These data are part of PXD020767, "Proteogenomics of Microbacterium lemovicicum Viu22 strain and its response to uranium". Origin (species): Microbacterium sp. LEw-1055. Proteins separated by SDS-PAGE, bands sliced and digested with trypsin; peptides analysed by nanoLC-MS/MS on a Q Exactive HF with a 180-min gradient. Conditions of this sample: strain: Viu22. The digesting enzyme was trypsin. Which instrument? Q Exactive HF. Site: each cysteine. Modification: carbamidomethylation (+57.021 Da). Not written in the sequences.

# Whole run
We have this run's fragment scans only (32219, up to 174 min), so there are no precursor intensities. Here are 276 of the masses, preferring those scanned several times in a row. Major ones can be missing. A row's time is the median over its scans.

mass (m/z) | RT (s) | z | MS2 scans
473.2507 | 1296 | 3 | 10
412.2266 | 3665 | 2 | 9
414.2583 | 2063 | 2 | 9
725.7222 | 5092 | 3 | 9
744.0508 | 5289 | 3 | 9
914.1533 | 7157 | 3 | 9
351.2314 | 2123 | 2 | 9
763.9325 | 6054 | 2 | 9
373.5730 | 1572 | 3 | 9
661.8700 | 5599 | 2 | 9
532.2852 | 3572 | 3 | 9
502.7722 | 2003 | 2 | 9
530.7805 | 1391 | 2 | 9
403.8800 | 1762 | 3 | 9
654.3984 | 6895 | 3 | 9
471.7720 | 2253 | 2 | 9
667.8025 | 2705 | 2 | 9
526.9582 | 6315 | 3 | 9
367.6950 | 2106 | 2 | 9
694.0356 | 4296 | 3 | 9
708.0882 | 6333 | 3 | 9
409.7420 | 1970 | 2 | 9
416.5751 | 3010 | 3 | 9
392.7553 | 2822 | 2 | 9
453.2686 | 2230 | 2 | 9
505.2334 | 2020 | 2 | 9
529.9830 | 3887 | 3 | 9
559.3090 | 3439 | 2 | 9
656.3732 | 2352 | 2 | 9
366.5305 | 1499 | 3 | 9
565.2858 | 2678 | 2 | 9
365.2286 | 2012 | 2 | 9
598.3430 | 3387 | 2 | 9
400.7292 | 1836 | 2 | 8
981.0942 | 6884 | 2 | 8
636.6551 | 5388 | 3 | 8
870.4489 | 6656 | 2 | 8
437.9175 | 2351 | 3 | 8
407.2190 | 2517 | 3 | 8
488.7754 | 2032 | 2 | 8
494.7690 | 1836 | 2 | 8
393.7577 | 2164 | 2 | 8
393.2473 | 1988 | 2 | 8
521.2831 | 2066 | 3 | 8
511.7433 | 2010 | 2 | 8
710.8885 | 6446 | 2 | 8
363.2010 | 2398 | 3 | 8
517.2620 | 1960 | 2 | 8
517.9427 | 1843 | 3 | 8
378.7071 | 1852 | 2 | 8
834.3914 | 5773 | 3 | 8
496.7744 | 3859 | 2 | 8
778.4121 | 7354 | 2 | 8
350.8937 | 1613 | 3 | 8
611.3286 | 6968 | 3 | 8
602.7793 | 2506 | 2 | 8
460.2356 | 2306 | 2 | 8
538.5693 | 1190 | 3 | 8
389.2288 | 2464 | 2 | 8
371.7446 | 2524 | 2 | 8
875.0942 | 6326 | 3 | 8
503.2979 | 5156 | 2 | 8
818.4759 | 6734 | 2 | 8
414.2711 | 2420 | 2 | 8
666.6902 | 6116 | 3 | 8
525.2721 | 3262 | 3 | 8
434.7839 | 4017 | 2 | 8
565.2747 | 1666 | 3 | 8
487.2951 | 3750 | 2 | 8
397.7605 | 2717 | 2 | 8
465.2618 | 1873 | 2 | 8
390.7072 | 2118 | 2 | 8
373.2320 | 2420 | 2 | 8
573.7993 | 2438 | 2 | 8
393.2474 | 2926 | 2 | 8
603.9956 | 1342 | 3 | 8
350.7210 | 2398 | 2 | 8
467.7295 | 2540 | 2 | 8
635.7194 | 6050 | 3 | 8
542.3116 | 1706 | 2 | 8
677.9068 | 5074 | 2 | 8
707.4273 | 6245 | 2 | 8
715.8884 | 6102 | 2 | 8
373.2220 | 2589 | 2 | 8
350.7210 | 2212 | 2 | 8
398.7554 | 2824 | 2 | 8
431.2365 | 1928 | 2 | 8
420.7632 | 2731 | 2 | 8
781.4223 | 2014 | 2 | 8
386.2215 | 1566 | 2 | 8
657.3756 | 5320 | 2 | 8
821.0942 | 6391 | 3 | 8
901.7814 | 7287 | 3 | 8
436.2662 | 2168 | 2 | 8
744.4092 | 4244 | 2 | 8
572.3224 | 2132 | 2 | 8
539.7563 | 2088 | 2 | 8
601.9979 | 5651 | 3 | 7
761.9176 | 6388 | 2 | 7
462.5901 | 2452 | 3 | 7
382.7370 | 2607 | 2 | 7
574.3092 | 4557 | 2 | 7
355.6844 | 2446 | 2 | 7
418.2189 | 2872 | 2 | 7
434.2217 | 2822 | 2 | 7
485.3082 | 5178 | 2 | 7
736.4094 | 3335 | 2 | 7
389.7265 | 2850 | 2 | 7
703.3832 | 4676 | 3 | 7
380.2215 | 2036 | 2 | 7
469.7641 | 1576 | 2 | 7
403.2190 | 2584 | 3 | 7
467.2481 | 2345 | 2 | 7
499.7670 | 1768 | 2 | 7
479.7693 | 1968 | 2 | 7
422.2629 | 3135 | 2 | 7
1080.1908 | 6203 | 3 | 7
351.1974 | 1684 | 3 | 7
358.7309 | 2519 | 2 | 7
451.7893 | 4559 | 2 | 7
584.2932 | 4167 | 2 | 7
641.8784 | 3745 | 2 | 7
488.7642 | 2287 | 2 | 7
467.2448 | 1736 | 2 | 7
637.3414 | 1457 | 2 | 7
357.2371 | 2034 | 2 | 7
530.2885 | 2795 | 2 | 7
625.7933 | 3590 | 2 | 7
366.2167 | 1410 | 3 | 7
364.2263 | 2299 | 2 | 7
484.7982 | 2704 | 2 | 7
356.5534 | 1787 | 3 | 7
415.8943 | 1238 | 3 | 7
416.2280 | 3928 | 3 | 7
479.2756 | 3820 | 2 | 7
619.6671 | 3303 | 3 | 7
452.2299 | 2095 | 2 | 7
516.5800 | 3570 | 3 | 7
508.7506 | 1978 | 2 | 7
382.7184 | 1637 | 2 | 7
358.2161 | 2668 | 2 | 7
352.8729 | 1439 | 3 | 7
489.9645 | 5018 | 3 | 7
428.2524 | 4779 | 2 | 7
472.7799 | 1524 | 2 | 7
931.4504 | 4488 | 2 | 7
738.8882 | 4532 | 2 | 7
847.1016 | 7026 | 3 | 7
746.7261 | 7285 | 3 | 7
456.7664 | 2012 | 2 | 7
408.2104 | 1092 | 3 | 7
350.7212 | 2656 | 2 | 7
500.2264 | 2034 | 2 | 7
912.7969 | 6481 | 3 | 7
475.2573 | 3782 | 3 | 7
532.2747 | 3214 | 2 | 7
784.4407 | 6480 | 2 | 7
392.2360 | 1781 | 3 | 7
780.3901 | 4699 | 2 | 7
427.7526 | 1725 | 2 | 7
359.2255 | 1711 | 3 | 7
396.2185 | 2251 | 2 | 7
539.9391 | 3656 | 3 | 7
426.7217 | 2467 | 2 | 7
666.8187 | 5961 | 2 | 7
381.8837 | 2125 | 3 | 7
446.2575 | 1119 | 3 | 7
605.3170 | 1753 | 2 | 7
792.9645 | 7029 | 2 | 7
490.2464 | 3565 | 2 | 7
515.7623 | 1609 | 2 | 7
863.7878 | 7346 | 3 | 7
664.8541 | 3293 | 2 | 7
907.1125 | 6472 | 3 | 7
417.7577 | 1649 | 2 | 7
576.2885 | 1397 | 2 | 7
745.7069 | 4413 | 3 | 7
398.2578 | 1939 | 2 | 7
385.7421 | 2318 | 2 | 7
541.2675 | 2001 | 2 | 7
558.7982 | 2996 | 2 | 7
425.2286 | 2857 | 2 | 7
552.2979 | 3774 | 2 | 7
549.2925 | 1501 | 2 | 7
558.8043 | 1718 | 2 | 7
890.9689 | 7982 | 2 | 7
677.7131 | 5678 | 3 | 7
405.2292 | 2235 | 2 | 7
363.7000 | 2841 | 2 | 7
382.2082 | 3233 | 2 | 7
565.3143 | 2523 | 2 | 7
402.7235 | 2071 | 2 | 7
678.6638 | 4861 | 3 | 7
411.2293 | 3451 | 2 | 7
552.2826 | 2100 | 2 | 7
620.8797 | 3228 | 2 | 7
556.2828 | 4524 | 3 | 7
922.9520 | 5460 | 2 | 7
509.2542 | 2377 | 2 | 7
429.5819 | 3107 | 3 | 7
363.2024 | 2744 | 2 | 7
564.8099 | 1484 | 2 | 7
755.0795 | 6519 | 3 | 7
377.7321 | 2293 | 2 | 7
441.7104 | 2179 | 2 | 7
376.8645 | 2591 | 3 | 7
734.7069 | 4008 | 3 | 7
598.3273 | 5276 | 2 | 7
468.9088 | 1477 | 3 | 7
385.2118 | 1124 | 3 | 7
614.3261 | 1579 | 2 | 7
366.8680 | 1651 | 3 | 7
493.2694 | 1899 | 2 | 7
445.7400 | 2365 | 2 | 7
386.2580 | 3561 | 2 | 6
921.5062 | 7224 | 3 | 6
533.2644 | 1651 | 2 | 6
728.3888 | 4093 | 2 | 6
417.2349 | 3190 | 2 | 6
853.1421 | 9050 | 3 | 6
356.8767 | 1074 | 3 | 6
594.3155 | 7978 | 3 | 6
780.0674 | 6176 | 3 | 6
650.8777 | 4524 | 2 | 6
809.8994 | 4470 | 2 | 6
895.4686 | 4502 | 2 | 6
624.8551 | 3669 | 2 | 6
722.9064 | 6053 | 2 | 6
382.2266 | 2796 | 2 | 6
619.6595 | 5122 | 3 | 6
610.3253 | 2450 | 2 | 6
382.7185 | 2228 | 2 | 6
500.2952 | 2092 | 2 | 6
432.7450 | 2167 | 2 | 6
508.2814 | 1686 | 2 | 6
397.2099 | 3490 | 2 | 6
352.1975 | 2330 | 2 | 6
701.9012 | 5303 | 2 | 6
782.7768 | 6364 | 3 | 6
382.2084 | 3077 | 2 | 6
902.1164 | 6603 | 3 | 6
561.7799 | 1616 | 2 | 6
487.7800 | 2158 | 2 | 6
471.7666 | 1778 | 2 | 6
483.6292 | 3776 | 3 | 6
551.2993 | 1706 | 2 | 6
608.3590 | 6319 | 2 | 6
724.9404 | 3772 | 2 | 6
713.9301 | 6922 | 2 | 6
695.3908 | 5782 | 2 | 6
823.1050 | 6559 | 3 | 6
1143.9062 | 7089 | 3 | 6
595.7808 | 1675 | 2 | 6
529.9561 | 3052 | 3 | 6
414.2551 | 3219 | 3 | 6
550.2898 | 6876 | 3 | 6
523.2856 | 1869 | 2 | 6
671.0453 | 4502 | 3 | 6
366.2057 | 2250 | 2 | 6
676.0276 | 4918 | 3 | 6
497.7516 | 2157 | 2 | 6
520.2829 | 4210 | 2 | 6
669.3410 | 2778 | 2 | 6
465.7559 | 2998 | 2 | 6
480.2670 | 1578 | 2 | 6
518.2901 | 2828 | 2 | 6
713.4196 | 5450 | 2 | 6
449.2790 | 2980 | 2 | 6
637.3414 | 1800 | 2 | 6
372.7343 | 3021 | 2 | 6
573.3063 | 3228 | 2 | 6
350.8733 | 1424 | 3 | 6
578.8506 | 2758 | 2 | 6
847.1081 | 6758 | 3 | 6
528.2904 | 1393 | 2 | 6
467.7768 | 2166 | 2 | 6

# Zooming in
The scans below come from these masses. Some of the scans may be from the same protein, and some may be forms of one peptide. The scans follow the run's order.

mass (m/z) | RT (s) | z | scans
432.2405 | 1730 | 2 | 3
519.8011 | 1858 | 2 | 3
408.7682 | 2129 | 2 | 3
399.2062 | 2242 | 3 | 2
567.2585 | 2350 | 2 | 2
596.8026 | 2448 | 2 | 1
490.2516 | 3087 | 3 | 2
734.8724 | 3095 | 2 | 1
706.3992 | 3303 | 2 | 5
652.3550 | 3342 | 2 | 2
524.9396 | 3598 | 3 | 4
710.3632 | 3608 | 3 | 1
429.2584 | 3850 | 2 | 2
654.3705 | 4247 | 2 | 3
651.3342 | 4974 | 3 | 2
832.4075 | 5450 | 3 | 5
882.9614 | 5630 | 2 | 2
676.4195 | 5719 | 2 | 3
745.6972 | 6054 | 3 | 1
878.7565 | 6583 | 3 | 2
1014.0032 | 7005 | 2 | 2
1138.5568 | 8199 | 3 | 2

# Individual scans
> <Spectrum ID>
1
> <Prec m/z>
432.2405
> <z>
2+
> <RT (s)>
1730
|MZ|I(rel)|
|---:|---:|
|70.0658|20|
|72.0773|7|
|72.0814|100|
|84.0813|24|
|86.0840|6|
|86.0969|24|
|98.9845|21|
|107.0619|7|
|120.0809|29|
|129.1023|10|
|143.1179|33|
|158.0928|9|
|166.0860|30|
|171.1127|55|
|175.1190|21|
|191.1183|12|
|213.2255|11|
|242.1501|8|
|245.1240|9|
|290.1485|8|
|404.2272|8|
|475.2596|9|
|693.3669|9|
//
Peak annotations: 175.1190 (y1); 404.2272 (y4); 475.2596 (y5); 693.3669 (y7); 171.1127 (b2); 242.1501 (b3); 158.0928 (y1-NH3); 245.1240 (y2-NH3); 143.1179 (a2); 290.1485 (AAF internal); 72.0814 (immonium V); 120.0809 (immonium F)
Proposed peptide: VAAFAAASR (99%)

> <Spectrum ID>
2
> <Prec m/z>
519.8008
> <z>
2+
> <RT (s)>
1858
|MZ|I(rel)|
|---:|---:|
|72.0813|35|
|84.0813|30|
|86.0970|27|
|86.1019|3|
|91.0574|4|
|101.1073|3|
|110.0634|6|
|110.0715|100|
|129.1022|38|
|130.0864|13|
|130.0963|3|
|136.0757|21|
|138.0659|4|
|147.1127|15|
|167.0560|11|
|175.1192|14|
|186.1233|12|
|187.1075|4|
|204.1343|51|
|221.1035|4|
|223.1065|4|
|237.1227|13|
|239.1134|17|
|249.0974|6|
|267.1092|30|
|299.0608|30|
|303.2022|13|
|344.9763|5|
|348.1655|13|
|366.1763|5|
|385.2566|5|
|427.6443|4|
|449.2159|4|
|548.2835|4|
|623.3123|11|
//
Peak annotations: 147.1127 (y1); 204.1343 (y2); 303.2022 (y3); 267.1092 (b2); 366.1763 (b3); 623.3123 (b6); 129.1022 (y1-H2O); 130.0864 (y1-NH3); 186.1233 (y2-H2O); 187.1075 (y2-NH3); 249.0974 (b2-H2O); 348.1655 (b3-H2O); 449.2159 (b4-H2O); 548.2835 (b5-H2O); 239.1134 (a2); 72.0813 (immonium V); 84.0813 (immonium K-NH3); 86.0970 (immonium L/I); 101.1073 (immonium K); 110.0715 (immonium H)
Proposed peptide: HEVTVGLVGK (99%)

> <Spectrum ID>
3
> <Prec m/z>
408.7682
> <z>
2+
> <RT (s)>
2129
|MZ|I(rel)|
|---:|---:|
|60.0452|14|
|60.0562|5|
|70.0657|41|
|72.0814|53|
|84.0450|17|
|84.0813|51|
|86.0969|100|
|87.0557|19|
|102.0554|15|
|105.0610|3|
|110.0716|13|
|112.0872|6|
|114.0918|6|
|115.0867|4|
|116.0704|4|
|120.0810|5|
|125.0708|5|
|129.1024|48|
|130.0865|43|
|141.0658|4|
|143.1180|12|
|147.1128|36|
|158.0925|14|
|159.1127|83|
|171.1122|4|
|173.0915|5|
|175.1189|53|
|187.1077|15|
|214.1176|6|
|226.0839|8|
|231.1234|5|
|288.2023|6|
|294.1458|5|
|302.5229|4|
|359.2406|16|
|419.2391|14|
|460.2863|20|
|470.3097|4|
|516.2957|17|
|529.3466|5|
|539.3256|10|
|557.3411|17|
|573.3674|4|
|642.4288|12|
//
Peak annotations: no assignments
Proposed peptide: unidentified

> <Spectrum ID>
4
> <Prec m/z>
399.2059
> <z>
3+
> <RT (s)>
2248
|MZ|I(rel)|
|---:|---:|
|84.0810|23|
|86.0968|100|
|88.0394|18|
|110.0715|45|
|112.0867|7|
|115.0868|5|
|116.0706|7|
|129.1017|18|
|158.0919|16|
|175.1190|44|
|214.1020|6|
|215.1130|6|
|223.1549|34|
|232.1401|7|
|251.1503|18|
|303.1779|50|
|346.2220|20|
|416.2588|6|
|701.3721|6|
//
Peak annotations: 175.1190 (y1); 232.1401 (y2); 303.1779 (y3); 416.2588 (y4); 251.1503 (b2); 158.0919 (y1-NH3); 215.1130 (y2-NH3); 346.2220 (b3-H2O); 223.1549 (a2); 86.0968 (immonium L/I); 88.0394 (immonium D); 110.0715 (immonium H); 112.0867 (immonium R-NH3)
Proposed peptide: HILEGDDIAGR (98%)

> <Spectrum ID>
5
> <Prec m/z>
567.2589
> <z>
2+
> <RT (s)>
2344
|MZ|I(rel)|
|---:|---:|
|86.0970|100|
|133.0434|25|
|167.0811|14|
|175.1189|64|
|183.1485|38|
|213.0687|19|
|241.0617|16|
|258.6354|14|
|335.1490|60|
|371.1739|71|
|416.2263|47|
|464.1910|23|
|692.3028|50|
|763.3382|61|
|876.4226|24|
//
Peak annotations: 175.1189 (y1); 335.1490 (y2); 464.1910 (y3); 692.3028 (y5); 763.3382 (y6); 876.4226 (y7); 371.1739 (b3); 133.0434 (a1); 86.0970 (immonium L/I)
Proposed peptide: CPIAIDECR (99%)

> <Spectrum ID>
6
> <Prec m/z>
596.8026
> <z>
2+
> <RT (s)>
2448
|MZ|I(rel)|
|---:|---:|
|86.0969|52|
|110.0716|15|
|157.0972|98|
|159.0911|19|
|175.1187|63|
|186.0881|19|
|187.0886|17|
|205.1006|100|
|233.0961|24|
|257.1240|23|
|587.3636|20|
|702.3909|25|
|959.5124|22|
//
Peak annotations: 175.1187 (y1); 587.3636 (y5); 702.3909 (y6); 959.5124 (y8); 233.0961 (b2); 205.1006 (a2); 86.0969 (immonium L/I); 159.0911 (immonium W)
Proposed peptide: TMAWDNGLKR as its M+1 isotope (90%)

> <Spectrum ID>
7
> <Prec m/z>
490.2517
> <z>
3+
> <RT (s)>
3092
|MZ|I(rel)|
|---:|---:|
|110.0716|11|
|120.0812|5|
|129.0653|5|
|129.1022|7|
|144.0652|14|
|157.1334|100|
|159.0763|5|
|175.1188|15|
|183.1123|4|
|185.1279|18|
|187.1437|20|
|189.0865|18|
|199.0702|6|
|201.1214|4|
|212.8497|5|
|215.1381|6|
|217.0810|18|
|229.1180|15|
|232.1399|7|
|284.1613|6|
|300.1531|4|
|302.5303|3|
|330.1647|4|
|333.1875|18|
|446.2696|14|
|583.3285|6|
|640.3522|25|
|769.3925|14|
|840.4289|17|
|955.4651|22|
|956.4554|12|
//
Peak annotations: 175.1188 (y1); 232.1399 (y2); 333.1875 (y3); 446.2696 (y4); 583.3285 (y5); 640.3522 (y6); 769.3925 (y7); 840.4289 (y8); 955.4651 (y9); 185.1279 (b2); 300.1531 (b3); 157.1334 (a2); 159.0763 (TG internal); 187.1437 (TL-CO internal); 189.0865 (DT-CO internal); 199.0702 (DT-H2O internal); 201.1214 (LD-CO internal); 215.1381 (TL internal); 217.0810 (DT internal); 229.1180 (LD internal); 330.1647 (LDT internal); 110.0716 (immonium H)
Proposed peptide: ALDTLDAEGHLTGR (99%)

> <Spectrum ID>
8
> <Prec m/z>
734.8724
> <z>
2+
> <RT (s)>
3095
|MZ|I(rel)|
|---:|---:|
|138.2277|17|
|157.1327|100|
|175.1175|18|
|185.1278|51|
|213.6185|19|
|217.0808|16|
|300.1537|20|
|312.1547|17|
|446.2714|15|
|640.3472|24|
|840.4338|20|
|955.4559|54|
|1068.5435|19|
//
The same neutral mass as scan 7, in a different charge state and at about the same time. Shared peaks include scan 7's b2, b3, y1, y4, y6, y8 and y9.
Peak annotations: 175.1175 (y1); 446.2714 (y4); 640.3472 (y6); 840.4338 (y8); 955.4559 (y9); 1068.5435 (y10); 185.1278 (b2); 300.1537 (b3); 157.1327 (a2); 217.0808 (DT internal)
Proposed peptide: ALDTLDAEGHLTGR (99%)

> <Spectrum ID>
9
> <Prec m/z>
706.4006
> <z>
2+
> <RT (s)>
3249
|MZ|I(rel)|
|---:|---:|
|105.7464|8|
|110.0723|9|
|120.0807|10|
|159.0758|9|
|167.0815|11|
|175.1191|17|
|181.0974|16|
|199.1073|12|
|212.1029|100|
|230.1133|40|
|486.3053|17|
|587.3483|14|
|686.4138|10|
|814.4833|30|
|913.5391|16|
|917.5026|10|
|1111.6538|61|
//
Peak annotations: 175.1191 (y1); 486.3053 (y4); 587.3483 (y5); 686.4138 (y6); 814.4833 (y7); 913.5391 (y8); 1111.6538 (y10); 159.0758 (b2); 230.1133 (b3); 212.1029 (b3-H2O); 181.0974 (PT-H2O internal); 199.1073 (PT internal)
Proposed peptide: ASAAPTVQVTPLTR (99%)

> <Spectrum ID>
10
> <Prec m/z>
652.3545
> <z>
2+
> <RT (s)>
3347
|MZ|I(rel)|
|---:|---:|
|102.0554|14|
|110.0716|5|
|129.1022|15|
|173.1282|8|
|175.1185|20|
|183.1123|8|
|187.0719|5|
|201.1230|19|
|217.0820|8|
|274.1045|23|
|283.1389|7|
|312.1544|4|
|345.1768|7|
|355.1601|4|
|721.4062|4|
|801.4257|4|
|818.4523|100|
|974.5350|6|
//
Peak annotations: 175.1185 (y1); 721.4062 (y6); 818.4523 (y7); 974.5350 (y9); 201.1230 (b2); 801.4257 (y7-NH3); 183.1123 (b2-H2O); 312.1544 (b3-H2O); 173.1282 (a2); 187.0719 (EG internal); 217.0820 (SE internal); 274.1045 (SEG internal); 283.1389 (PAN internal); 102.0554 (immonium E)
Proposed peptide: LSEGVPANYVVR (90%)

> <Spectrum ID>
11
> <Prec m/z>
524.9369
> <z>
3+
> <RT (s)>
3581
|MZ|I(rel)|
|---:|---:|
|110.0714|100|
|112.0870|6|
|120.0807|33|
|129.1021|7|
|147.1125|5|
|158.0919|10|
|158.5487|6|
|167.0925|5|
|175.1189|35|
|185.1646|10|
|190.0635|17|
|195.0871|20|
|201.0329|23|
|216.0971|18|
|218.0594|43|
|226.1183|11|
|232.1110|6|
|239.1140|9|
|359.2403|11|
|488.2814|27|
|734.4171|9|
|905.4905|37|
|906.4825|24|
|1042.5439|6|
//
Peak annotations: 175.1189 (y1); 359.2403 (y3); 488.2814 (y4); 734.4171 (y6); 905.4905 (y8); 1042.5439 (y9); 218.0594 (b2); 158.0919 (y1-NH3); 190.0635 (a2); 167.0925 (HG-CO internal); 195.0871 (HG internal); 239.1140 (TH internal); 110.0714 (immonium H); 112.0870 (immonium R-NH3); 120.0807 (immonium F)
Proposed peptide: GCVLTHGNFVELAR (99%)

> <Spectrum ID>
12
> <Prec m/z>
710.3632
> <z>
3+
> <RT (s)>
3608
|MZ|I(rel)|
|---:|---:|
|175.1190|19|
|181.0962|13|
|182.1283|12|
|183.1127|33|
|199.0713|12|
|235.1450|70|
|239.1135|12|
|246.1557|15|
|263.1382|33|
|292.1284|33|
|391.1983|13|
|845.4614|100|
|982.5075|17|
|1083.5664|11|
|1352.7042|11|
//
Peak annotations: 175.1190 (y1); 845.4614 (y8); 1083.5664 (y10); 1352.7042 (y13); 263.1382 (b2); 391.1983 (b3); 235.1450 (a2); 239.1135 (TH internal); 292.1284 (YQ internal)
Proposed peptide: VYQVDTAPTATHPNVGGFVR (90%)

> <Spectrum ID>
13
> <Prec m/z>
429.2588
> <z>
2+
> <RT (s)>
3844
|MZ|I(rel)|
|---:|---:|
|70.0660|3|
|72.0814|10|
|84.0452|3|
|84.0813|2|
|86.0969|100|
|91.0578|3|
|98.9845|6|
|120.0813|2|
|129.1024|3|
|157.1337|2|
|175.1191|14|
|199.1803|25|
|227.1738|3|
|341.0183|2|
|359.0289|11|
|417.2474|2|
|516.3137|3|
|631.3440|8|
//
Peak annotations: 175.1191 (y1); 417.2474 (y3); 516.3137 (y4); 631.3440 (y5); 227.1738 (b2); 199.1803 (a2); 72.0814 (immonium V); 84.0452 (immonium E-H2O); 86.0969 (immonium L/I)
Proposed peptide: LLDVLER (98%)
From: CoA transferase (F6W70_17400, A0AAD3X0E8, Microbacterium maritypicum)

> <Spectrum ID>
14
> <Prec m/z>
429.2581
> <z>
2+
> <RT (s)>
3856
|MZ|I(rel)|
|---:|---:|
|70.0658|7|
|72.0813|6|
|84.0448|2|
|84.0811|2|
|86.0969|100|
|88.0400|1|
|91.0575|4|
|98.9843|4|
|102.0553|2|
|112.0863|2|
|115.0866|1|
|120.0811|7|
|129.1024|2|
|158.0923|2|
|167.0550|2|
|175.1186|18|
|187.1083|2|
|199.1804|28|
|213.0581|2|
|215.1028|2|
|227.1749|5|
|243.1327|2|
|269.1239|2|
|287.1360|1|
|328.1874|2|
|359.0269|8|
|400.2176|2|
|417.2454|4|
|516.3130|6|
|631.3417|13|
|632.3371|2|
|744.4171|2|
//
Same precursor as scan 13 and at about the same time. Shared peaks include that scan's b2, y1, y3, y4 and y5.
Peak annotations: 175.1186 (y1); 417.2454 (y3); 516.3130 (y4); 631.3417 (y5); 744.4171 (y6); 227.1749 (b2); 158.0923 (y1-NH3); 287.1360 (y2-NH3); 400.2176 (y3-NH3); 199.1804 (a2); 187.1083 (DV-CO internal); 215.1028 (DV internal); 243.1327 (LE internal); 328.1874 (LDV internal); 72.0813 (immonium V); 84.0448 (immonium E-H2O); 86.0969 (immonium L/I); 88.0400 (immonium D); 102.0553 (immonium E); 112.0863 (immonium R-NH3)
Proposed peptide: LLDVLER (98%)
From: CoA transferase (F6W70_17400, A0AAD3X0E8, Microbacterium maritypicum)

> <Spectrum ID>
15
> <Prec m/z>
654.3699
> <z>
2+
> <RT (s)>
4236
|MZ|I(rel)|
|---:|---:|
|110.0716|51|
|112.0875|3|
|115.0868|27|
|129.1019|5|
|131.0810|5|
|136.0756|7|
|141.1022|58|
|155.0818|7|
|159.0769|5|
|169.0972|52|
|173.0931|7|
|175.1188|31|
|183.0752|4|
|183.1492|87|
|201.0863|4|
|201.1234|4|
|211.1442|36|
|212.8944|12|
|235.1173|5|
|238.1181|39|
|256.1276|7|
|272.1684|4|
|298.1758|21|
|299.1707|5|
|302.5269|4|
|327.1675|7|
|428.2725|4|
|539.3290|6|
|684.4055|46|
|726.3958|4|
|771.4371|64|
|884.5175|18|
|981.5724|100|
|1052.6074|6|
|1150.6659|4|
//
Peak annotations: 175.1188 (y1); 684.4055 (y6); 771.4371 (y7); 884.5175 (y8); 981.5724 (y9); 1052.6074 (y10); 159.0769 (b2); 256.1276 (b3); 327.1675 (b4); 238.1181 (b3-H2O); 131.0810 (a2); 299.1707 (a4); 141.1022 (PA-CO internal); 155.0818 (PG internal); 169.0972 (PA internal); 183.1492 (PI-CO internal); 201.1234 (IS internal); 211.1442 (PI internal); 298.1758 (PIS internal); 112.0875 (immonium R-NH3)
Proposed peptide: GTPAPISPGEILR (99%)

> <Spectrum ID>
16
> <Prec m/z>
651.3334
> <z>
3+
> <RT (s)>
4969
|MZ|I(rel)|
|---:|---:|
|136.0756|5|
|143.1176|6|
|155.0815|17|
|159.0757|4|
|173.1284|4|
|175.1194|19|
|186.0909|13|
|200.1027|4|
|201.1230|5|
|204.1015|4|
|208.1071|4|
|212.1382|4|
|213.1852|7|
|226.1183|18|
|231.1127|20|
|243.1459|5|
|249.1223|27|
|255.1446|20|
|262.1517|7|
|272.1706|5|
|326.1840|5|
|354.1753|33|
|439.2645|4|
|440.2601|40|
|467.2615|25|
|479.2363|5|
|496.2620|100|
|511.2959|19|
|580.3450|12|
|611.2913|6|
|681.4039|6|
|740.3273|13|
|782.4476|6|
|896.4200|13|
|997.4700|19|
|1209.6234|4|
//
Peak annotations: 175.1194 (y1); 262.1517 (y2); 496.2620 (y4); 611.2913 (y5); 740.3273 (y6); 896.4200 (y8); 997.4700 (y9); 1209.6234 (y11); 479.2363 (y4-NH3); 249.1223 (a2); 155.0815 (PG internal); 159.0757 (TG internal); 173.1284 (VT-CO internal); 200.1027 (AQ internal); 201.1230 (VT internal); 226.1183 (PGA internal); 354.1753 (PGAQ internal); 467.2615 (PGAQI internal); 580.3450 (PGAQIL internal)
Proposed peptide: EFPGAQILVTGVEDPHSR (90%)

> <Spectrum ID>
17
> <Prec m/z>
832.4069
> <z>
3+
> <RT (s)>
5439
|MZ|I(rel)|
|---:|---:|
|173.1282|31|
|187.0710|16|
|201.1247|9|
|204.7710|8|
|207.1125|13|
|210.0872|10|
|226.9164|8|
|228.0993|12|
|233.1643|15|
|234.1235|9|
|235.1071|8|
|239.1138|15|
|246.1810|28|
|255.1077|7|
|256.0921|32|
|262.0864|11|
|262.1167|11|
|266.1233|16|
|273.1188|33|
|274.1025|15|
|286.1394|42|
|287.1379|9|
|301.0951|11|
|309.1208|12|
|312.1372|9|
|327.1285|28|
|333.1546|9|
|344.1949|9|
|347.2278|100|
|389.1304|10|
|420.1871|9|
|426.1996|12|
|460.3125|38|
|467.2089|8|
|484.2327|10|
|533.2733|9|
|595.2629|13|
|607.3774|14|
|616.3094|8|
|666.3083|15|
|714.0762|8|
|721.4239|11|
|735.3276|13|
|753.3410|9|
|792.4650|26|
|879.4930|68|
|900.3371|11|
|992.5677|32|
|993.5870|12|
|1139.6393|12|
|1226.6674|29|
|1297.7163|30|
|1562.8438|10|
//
Peak annotations: 246.1810 (y2); 347.2278 (y3); 460.3125 (y4); 607.3774 (y5); 721.4239 (y6); 792.4650 (y7); 879.4930 (y8); 992.5677 (y9); 1139.6393 (y10); 1226.6674 (y11); 1297.7163 (y12); 1562.8438 (y14); 286.1394 (b3); 426.1996 (b5-H2O); 173.1282 (LS-CO internal); 187.0710 (AD internal); 201.1247 (LS internal); 207.1125 (SF-CO internal); 234.1235 (NF-CO internal); 235.1071 (SF internal); 239.1138 (TH internal); 255.1077 (SAN-H2O internal); 256.0921 (DGT-H2O internal); 262.0864 (TC internal); 262.1167 (NF internal); 266.1233 (HQ internal); 273.1188 (SAN internal); 274.1025 (DGT internal); 333.1546 (ANF internal); 389.1304 (CPM internal); 420.1871 (SANF internal); 467.2089 (PMTH internal); 595.2629 (PMTHQ internal)
Proposed peptide: VADGTCPMTHQASFLSANFLTVK (99%)

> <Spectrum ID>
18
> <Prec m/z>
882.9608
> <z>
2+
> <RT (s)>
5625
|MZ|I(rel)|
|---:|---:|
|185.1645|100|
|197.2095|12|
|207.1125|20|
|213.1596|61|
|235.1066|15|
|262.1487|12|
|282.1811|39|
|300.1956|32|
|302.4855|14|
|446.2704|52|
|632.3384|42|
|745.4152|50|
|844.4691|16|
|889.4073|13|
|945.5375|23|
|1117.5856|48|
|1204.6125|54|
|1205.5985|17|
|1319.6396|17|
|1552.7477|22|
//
Peak annotations: 262.1487 (y2); 446.2704 (y4); 632.3384 (y6); 745.4152 (y7); 945.5375 (y9); 1117.5856 (y11); 1552.7477 (y15); 213.1596 (b2); 300.1956 (b3); 1204.6125 (b12); 1319.6396 (b13); 282.1811 (b3-H2O); 185.1645 (a2); 207.1125 (SF-CO internal); 235.1066 (SF internal)
Proposed peptide: VISFNSGDTVIADAIRS (99%)

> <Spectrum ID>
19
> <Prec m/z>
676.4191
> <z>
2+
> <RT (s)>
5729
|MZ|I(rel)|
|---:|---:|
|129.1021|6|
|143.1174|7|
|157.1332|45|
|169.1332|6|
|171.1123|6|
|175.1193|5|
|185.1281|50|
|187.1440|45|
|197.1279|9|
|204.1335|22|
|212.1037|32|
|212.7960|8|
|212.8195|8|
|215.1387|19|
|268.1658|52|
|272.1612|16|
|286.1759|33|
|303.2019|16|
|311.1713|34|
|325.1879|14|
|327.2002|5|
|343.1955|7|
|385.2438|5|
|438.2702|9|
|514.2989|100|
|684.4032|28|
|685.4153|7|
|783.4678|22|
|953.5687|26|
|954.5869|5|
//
Peak annotations: 204.1335 (y2); 303.2019 (y3); 514.2989 (y5); 684.4032 (y7); 783.4678 (y8); 953.5687 (y10); 185.1281 (b2); 286.1759 (b3); 129.1021 (y1-H2O); 268.1658 (b3-H2O); 438.2702 (b5-H2O); 157.1332 (a2); 143.1174 (IG-CO internal); 171.1123 (IG internal); 187.1440 (LT-CO internal); 197.1279 (LT-H2O internal); 212.1037 (PN internal); 215.1387 (LT internal); 272.1612 (TIG internal); 311.1713 (PNV internal); 325.1879 (LPN internal); 327.2002 (GIVG internal); 385.2438 (LTIG internal)
Proposed peptide: ALTIGIVGLPNVGK (99%)
From: Ribosome-binding ATPase YchF (ychF, A0A147ETC6, Microbacterium testaceum)

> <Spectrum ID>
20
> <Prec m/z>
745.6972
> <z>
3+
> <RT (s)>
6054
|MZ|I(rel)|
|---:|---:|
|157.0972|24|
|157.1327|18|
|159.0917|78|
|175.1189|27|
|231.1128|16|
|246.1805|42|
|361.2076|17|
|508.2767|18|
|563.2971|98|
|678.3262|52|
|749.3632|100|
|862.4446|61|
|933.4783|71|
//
Peak annotations: 175.1189 (y1); 563.2971 (y5); 678.3262 (y6); 749.3632 (y7); 862.4446 (y8); 933.4783 (y9); 157.0972 (GV internal); 159.0917 (immonium W)
Proposed peptide: WDTAASGAASEGVVAIADGMTVR (90%)

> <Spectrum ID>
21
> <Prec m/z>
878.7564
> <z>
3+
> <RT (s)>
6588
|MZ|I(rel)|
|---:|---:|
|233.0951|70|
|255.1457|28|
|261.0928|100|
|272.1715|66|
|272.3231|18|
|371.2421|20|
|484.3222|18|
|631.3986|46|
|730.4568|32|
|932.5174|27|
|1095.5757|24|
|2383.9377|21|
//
Peak annotations: 272.1715 (y2); 371.2421 (y3); 484.3222 (y4); 631.3986 (y5); 730.4568 (y6); 932.5174 (y8); 1095.5757 (y9); 261.0928 (b2); 255.1457 (y2-NH3); 233.0951 (a2)
Proposed peptide: MEFYGDRPDVDLTYSDVFLVPR (90%)

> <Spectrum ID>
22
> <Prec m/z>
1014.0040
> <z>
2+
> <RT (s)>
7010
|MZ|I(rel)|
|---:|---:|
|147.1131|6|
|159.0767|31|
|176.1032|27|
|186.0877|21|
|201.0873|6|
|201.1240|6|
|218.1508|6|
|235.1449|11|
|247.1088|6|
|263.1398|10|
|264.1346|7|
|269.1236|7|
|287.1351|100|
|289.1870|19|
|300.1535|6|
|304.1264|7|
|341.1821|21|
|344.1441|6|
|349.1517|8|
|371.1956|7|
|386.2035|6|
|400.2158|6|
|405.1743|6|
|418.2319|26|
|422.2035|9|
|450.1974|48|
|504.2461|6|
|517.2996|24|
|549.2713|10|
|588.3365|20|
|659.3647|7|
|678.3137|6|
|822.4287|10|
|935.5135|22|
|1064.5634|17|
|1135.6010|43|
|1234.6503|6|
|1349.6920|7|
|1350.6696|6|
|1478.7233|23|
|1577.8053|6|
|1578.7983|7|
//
Peak annotations: 147.1131 (y1); 218.1508 (y2); 289.1870 (y3); 418.2319 (y4); 517.2996 (y5); 588.3365 (y6); 659.3647 (y7); 822.4287 (y8); 935.5135 (y9); 1064.5634 (y10); 1135.6010 (y11); 1234.6503 (y12); 1349.6920 (y13); 1478.7233 (y14); 1577.8053 (y15); 159.0767 (b2); 287.1351 (b3); 450.1974 (b4); 549.2713 (b5); 678.3137 (b6); 201.1240 (y2-NH3); 400.2158 (y4-H2O); 269.1236 (b3-H2O); 422.2035 (a4); 186.0877 (GQ internal); 201.0873 (AE internal); 235.1449 (YV-CO internal); 263.1398 (YV internal); 300.1535 (VAE internal); 344.1441 (VED internal); 349.1517 (GQY internal); 371.1956 (AAVE internal); 1578.7983 (y15 iso1)
Proposed peptide: TGQYVEDVAELYAAVEAAK (99%)

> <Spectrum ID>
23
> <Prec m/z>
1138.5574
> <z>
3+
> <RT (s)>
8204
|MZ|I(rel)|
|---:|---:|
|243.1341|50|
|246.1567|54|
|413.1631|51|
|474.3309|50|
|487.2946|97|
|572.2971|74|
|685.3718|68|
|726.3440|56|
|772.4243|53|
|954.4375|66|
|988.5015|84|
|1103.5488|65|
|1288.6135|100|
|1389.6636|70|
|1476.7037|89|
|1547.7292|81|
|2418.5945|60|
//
Peak annotations: 246.1567 (y2); 487.2946 (y4); 772.4243 (y7); 988.5015 (y9); 1103.5488 (y10); 1288.6135 (y12); 1389.6636 (y13); 1476.7037 (y14); 1547.7292 (y15); 243.1341 (b2); 572.2971 (b5); 685.3718 (b6)
Proposed peptide: IESELIDLDPEDAAELLASTGQDESGLDQLAR (90%)
From: Ribosome-binding ATPase YchF (ychF, A0A147ETC6, Microbacterium testaceum)

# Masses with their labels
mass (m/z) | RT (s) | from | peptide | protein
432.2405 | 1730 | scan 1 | VAAFAAASR | -
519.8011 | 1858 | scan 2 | HEVTVGLVGK | -
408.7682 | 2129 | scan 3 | unassigned | -
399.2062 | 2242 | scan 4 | HILEGDDIAGR | -
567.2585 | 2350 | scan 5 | CPIAIDECR | -
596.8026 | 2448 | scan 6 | TMAWDNGLKR as its M+1 isotope | -
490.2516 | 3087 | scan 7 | ALDTLDAEGHLTGR | -
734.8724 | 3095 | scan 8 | ALDTLDAEGHLTGR | -
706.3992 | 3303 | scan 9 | ASAAPTVQVTPLTR | -
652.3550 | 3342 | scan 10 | LSEGVPANYVVR | -
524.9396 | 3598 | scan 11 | GCVLTHGNFVELAR | -
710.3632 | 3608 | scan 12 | VYQVDTAPTATHPNVGGFVR | -
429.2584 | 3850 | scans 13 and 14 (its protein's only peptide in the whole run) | LLDVLER | CoA transferase (A0AAD3X0E8) (rests on one peptide)
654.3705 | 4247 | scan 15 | GTPAPISPGEILR | -
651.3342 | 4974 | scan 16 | EFPGAQILVTGVEDPHSR | -
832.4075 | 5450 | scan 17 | VADGTCPMTHQASFLSANFLTVK | -
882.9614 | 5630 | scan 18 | VISFNSGDTVIADAIRS | -
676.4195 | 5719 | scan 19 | ALTIGIVGLPNVGK | ychF
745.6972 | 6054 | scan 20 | WDTAASGAASEGVVAIADGMTVR | -
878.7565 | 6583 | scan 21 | MEFYGDRPDVDLTYSDVFLVPR | -
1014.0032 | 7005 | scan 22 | TGQYVEDVAELYAAVEAAK | -
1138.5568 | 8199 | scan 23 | IESELIDLDPEDAAELLASTGQDESGLDQLAR | ychF

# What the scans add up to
- Scans 19 and 23: 2 peptides of Ribosome-binding ATPase YchF (ychF, A0A147ETC6, Microbacterium testaceum). These scans cover residues 2-15 and 234-265 of its 357 residues.